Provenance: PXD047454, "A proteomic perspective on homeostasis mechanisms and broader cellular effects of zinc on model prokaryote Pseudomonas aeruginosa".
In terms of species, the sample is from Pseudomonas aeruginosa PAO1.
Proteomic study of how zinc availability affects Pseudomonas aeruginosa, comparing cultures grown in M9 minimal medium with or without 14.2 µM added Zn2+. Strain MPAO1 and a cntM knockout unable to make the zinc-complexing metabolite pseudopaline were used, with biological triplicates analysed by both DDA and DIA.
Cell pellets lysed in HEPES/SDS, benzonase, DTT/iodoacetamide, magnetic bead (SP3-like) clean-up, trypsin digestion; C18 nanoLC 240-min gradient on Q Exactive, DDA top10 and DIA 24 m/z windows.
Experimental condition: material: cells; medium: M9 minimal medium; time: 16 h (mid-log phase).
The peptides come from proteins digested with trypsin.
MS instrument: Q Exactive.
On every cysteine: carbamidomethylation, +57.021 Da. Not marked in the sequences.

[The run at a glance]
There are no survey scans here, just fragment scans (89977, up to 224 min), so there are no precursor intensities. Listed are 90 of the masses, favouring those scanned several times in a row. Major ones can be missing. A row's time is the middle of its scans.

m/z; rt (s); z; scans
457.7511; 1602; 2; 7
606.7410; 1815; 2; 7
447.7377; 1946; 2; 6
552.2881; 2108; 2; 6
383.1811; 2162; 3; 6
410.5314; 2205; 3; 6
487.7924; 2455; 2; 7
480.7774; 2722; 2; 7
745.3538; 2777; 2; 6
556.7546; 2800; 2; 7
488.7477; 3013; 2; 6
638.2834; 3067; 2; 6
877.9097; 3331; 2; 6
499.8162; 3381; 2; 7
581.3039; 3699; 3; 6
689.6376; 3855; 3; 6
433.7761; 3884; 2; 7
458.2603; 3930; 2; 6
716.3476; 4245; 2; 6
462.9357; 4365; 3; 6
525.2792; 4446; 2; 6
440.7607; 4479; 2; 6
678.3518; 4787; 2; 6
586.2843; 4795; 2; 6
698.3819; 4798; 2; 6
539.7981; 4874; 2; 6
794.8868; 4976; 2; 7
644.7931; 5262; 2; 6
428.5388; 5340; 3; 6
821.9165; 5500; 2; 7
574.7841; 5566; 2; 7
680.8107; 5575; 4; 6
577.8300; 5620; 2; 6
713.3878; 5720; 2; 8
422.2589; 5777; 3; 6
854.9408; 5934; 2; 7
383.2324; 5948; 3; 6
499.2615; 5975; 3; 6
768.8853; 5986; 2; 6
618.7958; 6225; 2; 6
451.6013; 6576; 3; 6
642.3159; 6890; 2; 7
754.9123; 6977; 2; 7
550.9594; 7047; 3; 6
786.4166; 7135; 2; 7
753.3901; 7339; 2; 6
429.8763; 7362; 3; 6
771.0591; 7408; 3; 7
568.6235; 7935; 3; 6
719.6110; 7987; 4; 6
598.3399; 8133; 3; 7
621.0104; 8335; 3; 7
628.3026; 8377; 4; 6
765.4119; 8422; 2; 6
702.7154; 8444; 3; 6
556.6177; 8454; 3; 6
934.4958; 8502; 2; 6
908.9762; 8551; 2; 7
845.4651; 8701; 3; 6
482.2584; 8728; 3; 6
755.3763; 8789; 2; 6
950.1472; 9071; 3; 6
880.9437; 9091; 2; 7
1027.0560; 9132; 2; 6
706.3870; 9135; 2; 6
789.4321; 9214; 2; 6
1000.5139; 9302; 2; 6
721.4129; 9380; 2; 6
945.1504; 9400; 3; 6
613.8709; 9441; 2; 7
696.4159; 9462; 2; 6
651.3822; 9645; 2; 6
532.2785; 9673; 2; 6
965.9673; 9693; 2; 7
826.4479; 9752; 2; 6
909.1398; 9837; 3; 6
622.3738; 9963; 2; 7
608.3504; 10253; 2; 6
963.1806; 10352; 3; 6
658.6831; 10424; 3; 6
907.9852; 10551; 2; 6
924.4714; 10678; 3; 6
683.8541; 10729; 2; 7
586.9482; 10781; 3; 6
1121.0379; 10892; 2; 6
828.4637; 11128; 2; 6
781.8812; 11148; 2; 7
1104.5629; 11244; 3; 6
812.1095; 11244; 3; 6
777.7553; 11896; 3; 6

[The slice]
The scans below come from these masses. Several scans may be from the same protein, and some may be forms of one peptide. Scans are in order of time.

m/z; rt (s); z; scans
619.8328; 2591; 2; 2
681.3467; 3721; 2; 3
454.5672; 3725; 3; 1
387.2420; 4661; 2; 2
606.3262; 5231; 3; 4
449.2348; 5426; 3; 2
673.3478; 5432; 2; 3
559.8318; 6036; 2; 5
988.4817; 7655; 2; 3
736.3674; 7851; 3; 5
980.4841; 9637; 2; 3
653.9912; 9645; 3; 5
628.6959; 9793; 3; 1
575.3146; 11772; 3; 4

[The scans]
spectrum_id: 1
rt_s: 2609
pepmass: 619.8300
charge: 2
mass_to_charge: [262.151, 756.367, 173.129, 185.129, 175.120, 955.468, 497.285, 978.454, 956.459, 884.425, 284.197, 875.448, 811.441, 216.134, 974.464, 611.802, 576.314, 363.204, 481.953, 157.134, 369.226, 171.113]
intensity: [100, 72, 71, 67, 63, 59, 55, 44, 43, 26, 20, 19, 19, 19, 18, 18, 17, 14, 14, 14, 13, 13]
Top hit: LAVAQGSDQPPR
Reliability: near certain
From: Cytosol aminopeptidase (pepA, O68822)
Matched peaks:
157.134,a2
171.113,AV internal
175.120,y1
185.129,b2
284.197,b3
369.226,y3
497.285,y4
756.367,y7
884.425,y8
955.468,y9

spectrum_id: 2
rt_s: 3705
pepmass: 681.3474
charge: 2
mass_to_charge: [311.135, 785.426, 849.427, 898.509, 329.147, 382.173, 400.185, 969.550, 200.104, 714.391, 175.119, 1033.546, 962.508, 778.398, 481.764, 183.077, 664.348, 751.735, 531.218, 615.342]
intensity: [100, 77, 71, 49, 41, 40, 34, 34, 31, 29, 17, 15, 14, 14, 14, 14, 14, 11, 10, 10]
Top hit: EAQAIANGM[+15.9949]ALTR
Reliability: near certain
From: Cytosol aminopeptidase (pepA, O68822)
Matched peaks:
175.119,y1
183.077,b2-H2O
200.104,AQ internal
311.135,b3-H2O
329.147,b3
382.173,b4-H2O
400.185,b4
481.764,y9²⁺
664.348,y6
714.391,y7-CH4SO
778.398,y7
785.426,y8-CH4SO
849.427,y8
898.509,y9-CH4SO
962.508,y9
969.550,y10-CH4SO
1033.546,y10

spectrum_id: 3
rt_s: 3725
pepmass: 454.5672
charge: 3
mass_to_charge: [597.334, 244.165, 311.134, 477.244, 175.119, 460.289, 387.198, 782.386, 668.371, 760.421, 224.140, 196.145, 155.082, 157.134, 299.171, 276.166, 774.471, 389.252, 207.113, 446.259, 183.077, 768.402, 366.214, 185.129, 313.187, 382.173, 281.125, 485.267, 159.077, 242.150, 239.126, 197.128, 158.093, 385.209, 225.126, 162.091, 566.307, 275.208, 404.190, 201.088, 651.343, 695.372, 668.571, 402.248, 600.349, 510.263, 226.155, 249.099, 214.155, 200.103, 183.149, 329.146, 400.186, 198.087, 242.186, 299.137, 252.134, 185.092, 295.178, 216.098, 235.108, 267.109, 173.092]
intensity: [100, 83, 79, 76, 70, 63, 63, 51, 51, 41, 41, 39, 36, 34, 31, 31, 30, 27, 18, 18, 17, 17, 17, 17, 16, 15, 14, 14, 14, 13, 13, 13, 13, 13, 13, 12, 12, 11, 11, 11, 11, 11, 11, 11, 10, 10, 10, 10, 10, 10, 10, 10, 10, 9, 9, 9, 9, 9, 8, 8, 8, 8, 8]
The same neutral mass as scan 2, in a different charge state and at about the same time. Shared peaks include that scan's b3, b4 and y1.
Top hit: EAQAIANGM[+15.9949]ALTR
Reliability: near certain
From: Cytosol aminopeptidase (pepA, O68822)
Matched peaks:
158.093,y1-NH3
173.092,a2
175.119,y1
183.077,b2-H2O
201.088,b2
276.166,y2
299.171,IAN internal
311.134,b3-H2O
313.187,QAI internal
329.146,b3
382.173,b4-H2O
389.252,y3
400.186,b4
460.289,y4
600.349,y6-CH4SO

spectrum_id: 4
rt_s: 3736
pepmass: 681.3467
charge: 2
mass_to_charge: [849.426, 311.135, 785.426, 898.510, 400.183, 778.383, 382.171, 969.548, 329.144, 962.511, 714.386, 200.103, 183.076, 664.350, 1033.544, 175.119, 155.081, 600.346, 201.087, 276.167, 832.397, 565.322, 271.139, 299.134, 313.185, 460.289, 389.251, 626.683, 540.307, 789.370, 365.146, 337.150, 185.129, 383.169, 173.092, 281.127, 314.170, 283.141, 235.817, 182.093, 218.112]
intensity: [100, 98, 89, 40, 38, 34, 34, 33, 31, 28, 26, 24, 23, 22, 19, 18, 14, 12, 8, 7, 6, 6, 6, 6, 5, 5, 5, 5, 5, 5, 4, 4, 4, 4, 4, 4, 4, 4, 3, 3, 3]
Same neutral mass as scan 3, in a different charge state and at about the same time. Recurring here: that scan's b2, b3, b4, y1, y2, y3 and y4.
Top hit: EAQAIANGM[+15.9949]ALTR
Reliability: near certain
From: Cytosol aminopeptidase (pepA, O68822)
Matched peaks:
173.092,a2
175.119,y1
183.076,b2-H2O
185.129,AI internal
200.103,AQ internal
201.087,b2
271.139,AQA internal
276.167,y2
311.135,b3-H2O
313.185,QAI internal
329.144,b3
382.171,b4-H2O
389.251,y3
400.183,b4
460.289,y4
600.346,y6-CH4SO
664.350,y6
714.386,y7-CH4SO
778.383,y7
785.426,y8-CH4SO
832.397,y8-NH3
849.426,y8
898.510,y9-CH4SO
962.511,y9
969.548,y10-CH4SO
1033.544,y10

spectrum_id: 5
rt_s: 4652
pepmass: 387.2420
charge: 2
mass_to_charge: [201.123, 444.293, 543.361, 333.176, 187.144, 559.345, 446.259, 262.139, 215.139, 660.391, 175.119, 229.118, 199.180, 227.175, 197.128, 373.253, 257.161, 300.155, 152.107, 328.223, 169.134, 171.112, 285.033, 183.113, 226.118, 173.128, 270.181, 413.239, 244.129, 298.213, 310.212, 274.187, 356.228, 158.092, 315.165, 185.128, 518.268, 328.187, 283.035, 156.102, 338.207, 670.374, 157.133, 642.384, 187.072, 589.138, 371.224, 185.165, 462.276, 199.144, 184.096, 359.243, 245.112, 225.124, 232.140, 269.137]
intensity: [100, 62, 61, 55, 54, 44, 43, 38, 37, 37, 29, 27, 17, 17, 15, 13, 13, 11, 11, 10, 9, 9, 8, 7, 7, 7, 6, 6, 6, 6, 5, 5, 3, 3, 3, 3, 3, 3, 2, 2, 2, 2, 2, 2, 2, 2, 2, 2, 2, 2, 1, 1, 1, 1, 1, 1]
Top hit: LTLLADK
Reliability: near certain
From: Cytosol aminopeptidase (pepA, O68822)
Matched peaks:
157.133,LA-CO internal
185.128,LA internal
187.072,AD internal
187.144,a2
197.128,b2-H2O
199.180,LL-CO internal
215.139,b2
227.175,LL internal
244.129,y2-H2O
245.112,y2-NH3
262.139,y2
298.213,LLA internal
300.155,LAD internal
310.212,b3-H2O
315.165,y3-H2O
328.223,b3
333.176,y3
413.239,LLAD internal
446.259,y4
559.345,y5
642.384,y6-H2O
660.391,y6
Apparently also in the isolation window: DLVAVVR [z=2] - y1 175.119, b2 229.118, y2 274.187, b3 328.187, y3 373.253, y4 444.293, y5 543.361

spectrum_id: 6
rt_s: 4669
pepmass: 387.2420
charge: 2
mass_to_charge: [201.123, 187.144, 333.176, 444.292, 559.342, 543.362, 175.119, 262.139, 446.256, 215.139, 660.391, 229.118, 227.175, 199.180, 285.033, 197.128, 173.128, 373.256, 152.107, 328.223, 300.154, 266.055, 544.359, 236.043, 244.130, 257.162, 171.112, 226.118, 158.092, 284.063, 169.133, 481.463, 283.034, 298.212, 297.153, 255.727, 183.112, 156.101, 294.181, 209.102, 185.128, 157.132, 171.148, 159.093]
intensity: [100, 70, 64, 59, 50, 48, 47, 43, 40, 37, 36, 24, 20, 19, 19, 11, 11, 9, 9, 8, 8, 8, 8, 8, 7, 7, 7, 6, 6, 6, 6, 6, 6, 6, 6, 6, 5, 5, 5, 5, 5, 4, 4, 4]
Same precursor as scan 5 and at about the same time. Shared peaks include scan 5's b2, b3, y2, y3, y4, y5 and y6.
Top hit: LTLLADK
Reliability: near certain
From: Cytosol aminopeptidase (pepA, O68822)
Matched peaks:
157.132,LA-CO internal
185.128,LA internal
187.144,a2
197.128,b2-H2O
199.180,LL-CO internal
215.139,b2
227.175,LL internal
244.130,y2-H2O
262.139,y2
298.212,LLA internal
300.154,LAD internal
328.223,b3
333.176,y3
446.256,y4
559.342,y5
660.391,y6

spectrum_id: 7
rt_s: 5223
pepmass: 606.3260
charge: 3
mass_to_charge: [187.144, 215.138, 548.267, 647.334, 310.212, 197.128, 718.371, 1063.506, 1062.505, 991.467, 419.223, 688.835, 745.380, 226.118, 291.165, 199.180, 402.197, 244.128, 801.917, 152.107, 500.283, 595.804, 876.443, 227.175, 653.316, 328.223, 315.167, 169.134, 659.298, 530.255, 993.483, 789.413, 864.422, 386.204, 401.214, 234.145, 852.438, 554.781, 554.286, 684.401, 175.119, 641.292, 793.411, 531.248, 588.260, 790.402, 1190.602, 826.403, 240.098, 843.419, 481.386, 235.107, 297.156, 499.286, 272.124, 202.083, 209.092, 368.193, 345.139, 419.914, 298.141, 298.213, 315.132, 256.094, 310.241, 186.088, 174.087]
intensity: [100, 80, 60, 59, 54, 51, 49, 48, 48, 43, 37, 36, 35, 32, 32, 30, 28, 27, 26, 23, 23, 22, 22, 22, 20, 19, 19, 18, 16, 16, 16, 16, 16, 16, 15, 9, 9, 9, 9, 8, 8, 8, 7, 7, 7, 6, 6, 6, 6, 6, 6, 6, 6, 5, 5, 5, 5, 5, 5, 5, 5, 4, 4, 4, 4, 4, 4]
Top hit: LTLLADKADSAAVEQGSK
Reliability: near certain
From: Cytosol aminopeptidase (pepA, O68822)
Matched peaks:
186.088,QG internal
187.144,a2
197.128,b2-H2O
199.180,LL-CO internal
215.138,b2
227.175,LL internal
234.145,y2
244.128,DK internal
291.165,y3
298.213,LLA internal
310.212,b3-H2O
315.132,EQG internal
315.167,y6-H2O²⁺
328.223,b3
345.139,ADSA internal
386.204,y8-H2O²⁺
401.214,y4-H2O
402.197,y4-NH3
419.223,y4
530.255,y5-H2O
548.267,y5
595.804,y12²⁺
647.334,y6
653.316,y13²⁺
688.835,y14²⁺
718.371,y7
745.380,y15²⁺
789.413,y8
793.411,y16-NH3²⁺
801.917,y16²⁺
852.438,y17²⁺
876.443,y9
991.467,y10
1062.505,y11
1063.506,y11 M+1
1190.602,y12

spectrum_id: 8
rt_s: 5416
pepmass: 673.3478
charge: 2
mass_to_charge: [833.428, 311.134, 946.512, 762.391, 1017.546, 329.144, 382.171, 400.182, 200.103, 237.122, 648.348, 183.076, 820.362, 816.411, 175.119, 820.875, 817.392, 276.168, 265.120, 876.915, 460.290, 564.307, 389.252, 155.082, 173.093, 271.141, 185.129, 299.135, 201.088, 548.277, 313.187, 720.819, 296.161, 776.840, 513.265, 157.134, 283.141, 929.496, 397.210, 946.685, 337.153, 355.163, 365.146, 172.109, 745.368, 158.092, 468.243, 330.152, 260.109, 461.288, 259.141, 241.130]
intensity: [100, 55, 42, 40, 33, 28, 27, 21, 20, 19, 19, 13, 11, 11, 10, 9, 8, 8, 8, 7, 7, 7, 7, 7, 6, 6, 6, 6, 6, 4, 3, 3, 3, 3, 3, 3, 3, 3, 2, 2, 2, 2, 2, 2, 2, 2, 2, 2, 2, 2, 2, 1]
Against scan 4, the neutral mass is about 16.00 Da lighter. Recurring here: that scan's b2, b3, b4, y1, y2, y3 and y4. Shifted by that mass: that scan's y6 to 648.348, y7 to 762.391, y8 to 833.428, y9 to 946.512, y10 to 1017.546.
Top hit: EAQAIANGMALTR
Reliability: near certain
From: Cytosol aminopeptidase (pepA, O68822)
Matched peaks:
157.134,AI-CO internal
158.092,y1-NH3
172.109,AQ-CO internal
173.093,a2
175.119,y1
183.076,b2-H2O
185.129,AI internal
200.103,AQ internal
201.088,b2
259.141,y2-NH3
271.141,AQA internal
276.168,y2
311.134,b3-H2O
313.187,QAI internal
329.144,b3
382.171,b4-H2O
389.252,y3
400.182,b4
460.290,y4
513.265,b5
564.307,y11-H2O²⁺
648.348,y6
745.368,y7-NH3
762.391,y7
833.428,y8
946.512,y9
1017.546,y10

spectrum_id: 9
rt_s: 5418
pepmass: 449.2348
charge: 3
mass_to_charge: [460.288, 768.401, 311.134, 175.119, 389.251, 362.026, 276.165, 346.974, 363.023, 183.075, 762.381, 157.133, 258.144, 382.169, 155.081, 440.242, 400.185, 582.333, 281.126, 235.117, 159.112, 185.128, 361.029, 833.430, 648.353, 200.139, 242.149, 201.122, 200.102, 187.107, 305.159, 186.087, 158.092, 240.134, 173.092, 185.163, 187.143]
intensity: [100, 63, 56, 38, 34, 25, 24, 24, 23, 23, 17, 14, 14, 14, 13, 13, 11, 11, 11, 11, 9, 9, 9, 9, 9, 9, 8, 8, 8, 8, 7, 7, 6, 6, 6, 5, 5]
Same neutral mass as scan 8, at another charge and at about the same time. Shared peaks include scan 8's b4, y1, y2, y3, y4, y6, y7 and y8.
Top hit: EAQAIANGMALTR
Reliability: near certain
From: Cytosol aminopeptidase (pepA, O68822)
Matched peaks:
157.133,AI-CO internal
158.092,y1-NH3
173.092,a2
175.119,y1
183.075,b2-H2O
185.128,AI internal
186.087,AN internal
200.102,AQ internal
276.165,y2
311.134,b3-H2O
382.169,b4-H2O
389.251,y3
400.185,b4
460.288,y4
648.353,y6
762.381,y7
833.430,y8

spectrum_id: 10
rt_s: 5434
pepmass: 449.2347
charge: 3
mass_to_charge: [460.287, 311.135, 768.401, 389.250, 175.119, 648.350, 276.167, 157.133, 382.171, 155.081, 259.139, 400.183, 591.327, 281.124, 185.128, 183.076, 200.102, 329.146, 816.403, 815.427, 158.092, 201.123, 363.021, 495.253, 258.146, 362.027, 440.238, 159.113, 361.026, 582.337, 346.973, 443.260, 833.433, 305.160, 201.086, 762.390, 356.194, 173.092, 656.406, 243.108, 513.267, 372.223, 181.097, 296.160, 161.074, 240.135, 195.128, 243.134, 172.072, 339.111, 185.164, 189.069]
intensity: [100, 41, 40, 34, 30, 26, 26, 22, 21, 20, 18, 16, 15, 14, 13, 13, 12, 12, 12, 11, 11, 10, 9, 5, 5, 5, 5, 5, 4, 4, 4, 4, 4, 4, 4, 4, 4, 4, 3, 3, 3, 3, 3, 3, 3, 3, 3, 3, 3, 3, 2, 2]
The same precursor as scan 9 and at about the same time. The peaks in common include that scan's b4, y1, y2, y3, y4, y6, y7 and y8.
Top hit: EAQAIANGMALTR
Reliability: near certain
From: Cytosol aminopeptidase (pepA, O68822)
Matched peaks:
157.133,AI-CO internal
158.092,y1-NH3
161.074,GM-CO internal
172.072,NG internal
173.092,a2
175.119,y1
183.076,b2-H2O
185.128,AI internal
189.069,GM internal
195.128,y3²⁺
200.102,AQ internal
201.086,b2
243.108,ANG internal
259.139,y2-NH3
276.167,y2
311.135,b3-H2O
329.146,b3
356.194,IANG internal
372.223,y3-NH3
382.171,b4-H2O
389.250,y3
400.183,b4
443.260,y4-NH3
460.287,y4
495.253,b5-H2O
513.267,b5
591.327,y5
648.350,y6
762.390,y7
815.427,y8-H2O
816.403,y8-NH3
833.433,y8

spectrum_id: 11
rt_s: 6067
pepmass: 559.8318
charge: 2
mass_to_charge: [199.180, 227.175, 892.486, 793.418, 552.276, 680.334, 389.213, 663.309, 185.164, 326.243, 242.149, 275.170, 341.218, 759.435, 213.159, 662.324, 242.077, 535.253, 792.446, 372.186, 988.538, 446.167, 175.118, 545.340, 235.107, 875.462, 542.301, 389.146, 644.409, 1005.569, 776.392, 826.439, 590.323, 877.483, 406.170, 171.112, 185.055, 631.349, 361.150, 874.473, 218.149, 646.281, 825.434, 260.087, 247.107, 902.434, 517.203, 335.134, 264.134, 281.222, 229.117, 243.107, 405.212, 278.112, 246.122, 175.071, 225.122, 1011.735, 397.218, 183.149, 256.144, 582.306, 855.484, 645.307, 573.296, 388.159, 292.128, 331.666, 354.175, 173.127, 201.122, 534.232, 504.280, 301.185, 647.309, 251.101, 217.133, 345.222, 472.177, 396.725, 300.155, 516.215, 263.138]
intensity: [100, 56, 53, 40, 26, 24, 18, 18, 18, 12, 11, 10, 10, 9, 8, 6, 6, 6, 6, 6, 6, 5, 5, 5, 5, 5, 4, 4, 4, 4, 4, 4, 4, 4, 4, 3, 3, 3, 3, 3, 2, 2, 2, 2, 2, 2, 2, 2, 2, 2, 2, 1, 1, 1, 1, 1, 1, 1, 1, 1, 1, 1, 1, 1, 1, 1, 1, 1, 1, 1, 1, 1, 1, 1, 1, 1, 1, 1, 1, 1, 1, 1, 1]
Top hit: LIVLQYNGAK
Reliability: near certain
From: Cytosol aminopeptidase (pepA, O68822)
Matched peaks:
185.164,IV-CO internal
199.180,a2
201.122,y2-NH3
213.159,IV internal
218.149,y2
227.175,b2
242.149,LQ internal
243.107,NGA internal
264.134,QY-CO internal
275.170,y3
278.112,YN internal
292.128,QY internal
326.243,b3
335.134,YNG internal
341.218,VLQ internal
372.186,y4-NH3
389.213,y4
405.212,LQY internal
406.170,QYN internal
504.280,VLQY internal
535.253,y5-NH3
552.276,y5
663.309,y6-NH3
680.334,y6
776.392,y7-NH3
793.418,y7
875.462,y8-NH3
892.486,y8
988.538,y9-NH3
1005.569,y9

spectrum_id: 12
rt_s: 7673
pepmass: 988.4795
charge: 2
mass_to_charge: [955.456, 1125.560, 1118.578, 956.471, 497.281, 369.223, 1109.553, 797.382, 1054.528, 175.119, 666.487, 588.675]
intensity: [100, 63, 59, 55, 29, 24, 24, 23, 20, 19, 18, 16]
Compared with scan 1, this peptide measures about 737.30 Da heavier. The peaks in common include scan 1's y1, y3, y4 and y9.
Top hit: ELGM[+15.9949]GSFLAVAQGSDQPPR
Reliability: very likely
From: Cytosol aminopeptidase (pepA, O68822)
Matched peaks:
175.119,y1
369.223,y3
497.281,y4
955.456,y9
1054.528,y10
1125.560,y11

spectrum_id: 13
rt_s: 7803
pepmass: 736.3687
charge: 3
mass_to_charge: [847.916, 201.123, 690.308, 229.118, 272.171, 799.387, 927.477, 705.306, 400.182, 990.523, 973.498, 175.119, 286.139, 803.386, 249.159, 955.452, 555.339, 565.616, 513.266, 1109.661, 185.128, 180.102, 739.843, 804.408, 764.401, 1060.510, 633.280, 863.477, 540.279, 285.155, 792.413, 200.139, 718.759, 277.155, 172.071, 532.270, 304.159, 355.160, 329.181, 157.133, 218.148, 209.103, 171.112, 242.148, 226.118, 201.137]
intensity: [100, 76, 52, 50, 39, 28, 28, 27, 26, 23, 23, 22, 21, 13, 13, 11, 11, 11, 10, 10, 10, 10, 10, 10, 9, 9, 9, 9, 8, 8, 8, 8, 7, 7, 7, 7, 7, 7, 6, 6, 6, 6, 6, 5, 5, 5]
Top hit: DLGNLPPNVCHPTFLGEQAK
Reliability: very likely
From: Cytosol aminopeptidase (pepA, O68822)
Matched peaks:
171.112,LG internal
172.071,GN internal
200.139,y2-H2O
201.123,a2
218.148,y2
229.118,b2
285.155,LGN internal
286.139,b3
329.181,y3-NH3
400.182,b4
513.266,b5
532.270,y5
705.306,PPNVCH internal
799.387,y14²⁺
847.916,y15²⁺
973.498,y9-NH3
990.523,y9

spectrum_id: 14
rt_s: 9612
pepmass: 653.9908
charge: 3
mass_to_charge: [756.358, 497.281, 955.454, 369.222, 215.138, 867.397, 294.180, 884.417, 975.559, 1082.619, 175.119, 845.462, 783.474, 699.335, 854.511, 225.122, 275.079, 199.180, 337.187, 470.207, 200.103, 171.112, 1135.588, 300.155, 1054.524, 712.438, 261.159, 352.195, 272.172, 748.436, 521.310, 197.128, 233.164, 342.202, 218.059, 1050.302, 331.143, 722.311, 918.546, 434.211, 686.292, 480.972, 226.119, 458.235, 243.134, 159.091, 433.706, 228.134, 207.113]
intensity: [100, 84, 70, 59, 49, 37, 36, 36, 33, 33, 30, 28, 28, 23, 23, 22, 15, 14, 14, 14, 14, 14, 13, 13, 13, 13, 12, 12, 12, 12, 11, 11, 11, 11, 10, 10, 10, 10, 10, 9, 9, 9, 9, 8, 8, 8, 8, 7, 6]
Against scan 12, this peptide measures about 15.99 Da lighter. Recurring here: scan 12's y1, y3, y4, y9 and y10.
Top hit: ELGMGSFLAVAQGSDQPPR
Reliability: near certain
From: Cytosol aminopeptidase (pepA, O68822)
Matched peaks:
175.119,y1
200.103,AQ internal
215.138,a2
225.122,b2-H2O
226.119,QP internal
233.164,FL-CO internal
243.134,b2
261.159,FL internal
272.172,y2
300.155,b3
352.195,y3-NH3
369.222,y3
433.706,y8-H2O²⁺
470.207,b5-H2O
497.281,y4
699.335,y6
722.311,b7
756.358,y7
867.397,y8-NH3
884.417,y8
955.454,y9
1054.524,y10
Apparently also in the isolation window: GLCGGLNINLFK [z=2] - b2 171.112, y2 294.180, b3 331.143, y6 748.436, y9 975.559, y10 1135.588

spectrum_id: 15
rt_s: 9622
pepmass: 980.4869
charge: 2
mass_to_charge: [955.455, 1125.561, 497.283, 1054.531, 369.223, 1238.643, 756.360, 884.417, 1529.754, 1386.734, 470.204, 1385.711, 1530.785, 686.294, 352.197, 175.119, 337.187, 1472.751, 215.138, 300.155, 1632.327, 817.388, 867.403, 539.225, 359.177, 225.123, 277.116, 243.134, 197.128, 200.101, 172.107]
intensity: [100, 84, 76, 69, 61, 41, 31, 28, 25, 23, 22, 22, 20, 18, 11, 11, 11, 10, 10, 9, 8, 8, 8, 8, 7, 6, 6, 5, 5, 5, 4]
The same neutral mass as scan 14, in a different charge state and at about the same time. Recurring here: that scan's b3, y1, y3, y4, y7, y8, y9 and y10.
Top hit: ELGMGSFLAVAQGSDQPPR
Reliability: near certain
From: Cytosol aminopeptidase (pepA, O68822)
Matched peaks:
172.107,AQ-CO internal
175.119,y1
200.101,AQ internal
215.138,a2
225.123,b2-H2O
243.134,b2
300.155,b3
352.197,y3-NH3
369.223,y3
470.204,b5-H2O
497.283,y4
756.360,y7
817.388,b8-H2O
867.403,y8-NH3
884.417,y8
955.455,y9
1054.531,y10
1125.561,y11
1238.643,y12
1385.711,y13
1472.751,y14
1529.754,y15

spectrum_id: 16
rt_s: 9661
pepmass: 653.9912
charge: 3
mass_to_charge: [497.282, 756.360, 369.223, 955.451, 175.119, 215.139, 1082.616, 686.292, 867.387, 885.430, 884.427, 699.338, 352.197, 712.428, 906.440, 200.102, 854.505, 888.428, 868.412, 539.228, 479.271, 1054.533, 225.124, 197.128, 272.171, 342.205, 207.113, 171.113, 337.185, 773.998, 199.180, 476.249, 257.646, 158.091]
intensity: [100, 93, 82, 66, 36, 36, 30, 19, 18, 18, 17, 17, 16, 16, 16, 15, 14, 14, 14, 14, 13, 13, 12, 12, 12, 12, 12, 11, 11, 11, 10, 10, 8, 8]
The same precursor as scan 14. Recurring here: that scan's y2, y3, y4, y6, y7, y8, y9 and y10.
Top hit: ELGMGSFLAVAQGSDQPPR
Reliability: near certain
From: Cytosol aminopeptidase (pepA, O68822)
Matched peaks:
158.091,y1-NH3
171.113,LG internal
175.119,y1
200.102,AQ internal
215.139,a2
225.124,b2-H2O
272.171,y2
352.197,y3-NH3
369.223,y3
479.271,y4-H2O
497.282,y4
699.338,y6
756.360,y7
867.387,y8-NH3
884.427,y8
885.430,y8 M+1
888.428,b9-H2O
906.440,b9
955.451,y9
1054.533,y10

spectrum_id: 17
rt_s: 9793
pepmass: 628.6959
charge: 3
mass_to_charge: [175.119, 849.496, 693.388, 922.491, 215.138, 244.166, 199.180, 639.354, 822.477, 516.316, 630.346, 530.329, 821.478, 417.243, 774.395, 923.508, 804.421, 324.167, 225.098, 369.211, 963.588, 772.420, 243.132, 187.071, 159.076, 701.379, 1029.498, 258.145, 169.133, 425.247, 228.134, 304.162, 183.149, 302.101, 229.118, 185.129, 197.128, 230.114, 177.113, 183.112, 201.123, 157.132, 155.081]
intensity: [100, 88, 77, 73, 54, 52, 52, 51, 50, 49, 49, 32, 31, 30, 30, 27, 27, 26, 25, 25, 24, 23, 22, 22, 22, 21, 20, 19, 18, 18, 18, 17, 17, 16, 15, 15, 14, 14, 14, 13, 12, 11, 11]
Top hit: GATGRPVPLLTQYLLER
Reliability: near certain
From: Cytosol aminopeptidase (pepA, O68822)
Matched peaks:
175.119,y1
230.114,b3
304.162,y2
417.243,y3
425.247,b9²⁺
530.329,y4
639.354,b7
693.388,y5
804.421,y6-NH3
849.496,b9
922.491,y7

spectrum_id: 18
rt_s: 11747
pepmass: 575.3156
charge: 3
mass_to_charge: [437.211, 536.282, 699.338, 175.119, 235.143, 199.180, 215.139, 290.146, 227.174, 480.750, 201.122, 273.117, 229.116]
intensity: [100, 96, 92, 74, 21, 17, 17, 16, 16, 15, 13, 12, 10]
Top hit: LLVETLADGLYVFDR
Reliability: very likely
From: Cytosol aminopeptidase (pepA, O68822)
Matched peaks:
175.119,y1
199.180,a2
201.122,VE-CO internal
215.139,TL internal
227.174,b2
229.116,VE internal
273.117,y2-NH3
290.146,y2
437.211,y3
536.282,y4
699.338,y5

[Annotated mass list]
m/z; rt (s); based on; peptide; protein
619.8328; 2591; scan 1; LAVAQGSDQPPR; pepA
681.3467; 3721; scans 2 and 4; EAQAIANGM[+15.9949]ALTR; pepA
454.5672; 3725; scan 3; EAQAIANGM[+15.9949]ALTR; pepA
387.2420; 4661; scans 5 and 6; LTLLADK; pepA
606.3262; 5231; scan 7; LTLLADKADSAAVEQGSK; pepA
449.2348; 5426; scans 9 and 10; EAQAIANGMALTR; pepA
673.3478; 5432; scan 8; EAQAIANGMALTR; pepA
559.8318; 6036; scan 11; LIVLQYNGAK; pepA
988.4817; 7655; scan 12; ELGM[+15.9949]GSFLAVAQGSDQPPR; pepA
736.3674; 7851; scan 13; DLGNLPPNVCHPTFLGEQAK; pepA
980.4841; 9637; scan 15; ELGMGSFLAVAQGSDQPPR; pepA
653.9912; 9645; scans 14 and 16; ELGMGSFLAVAQGSDQPPR; pepA
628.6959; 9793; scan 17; GATGRPVPLLTQYLLER; pepA
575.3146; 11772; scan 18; LLVETLADGLYVFDR; pepA

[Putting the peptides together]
- Scans 1, 2, 3, 4, 5, 6, 7, 8, 9, 10, 11, 12, 13, 14, 15, 16, 17 and 18: 9 peptides of Cytosol aminopeptidase (pepA, O68822). These scans cover residues 128-142, 156-206, 227-255 and 477-493 of its 495 residues.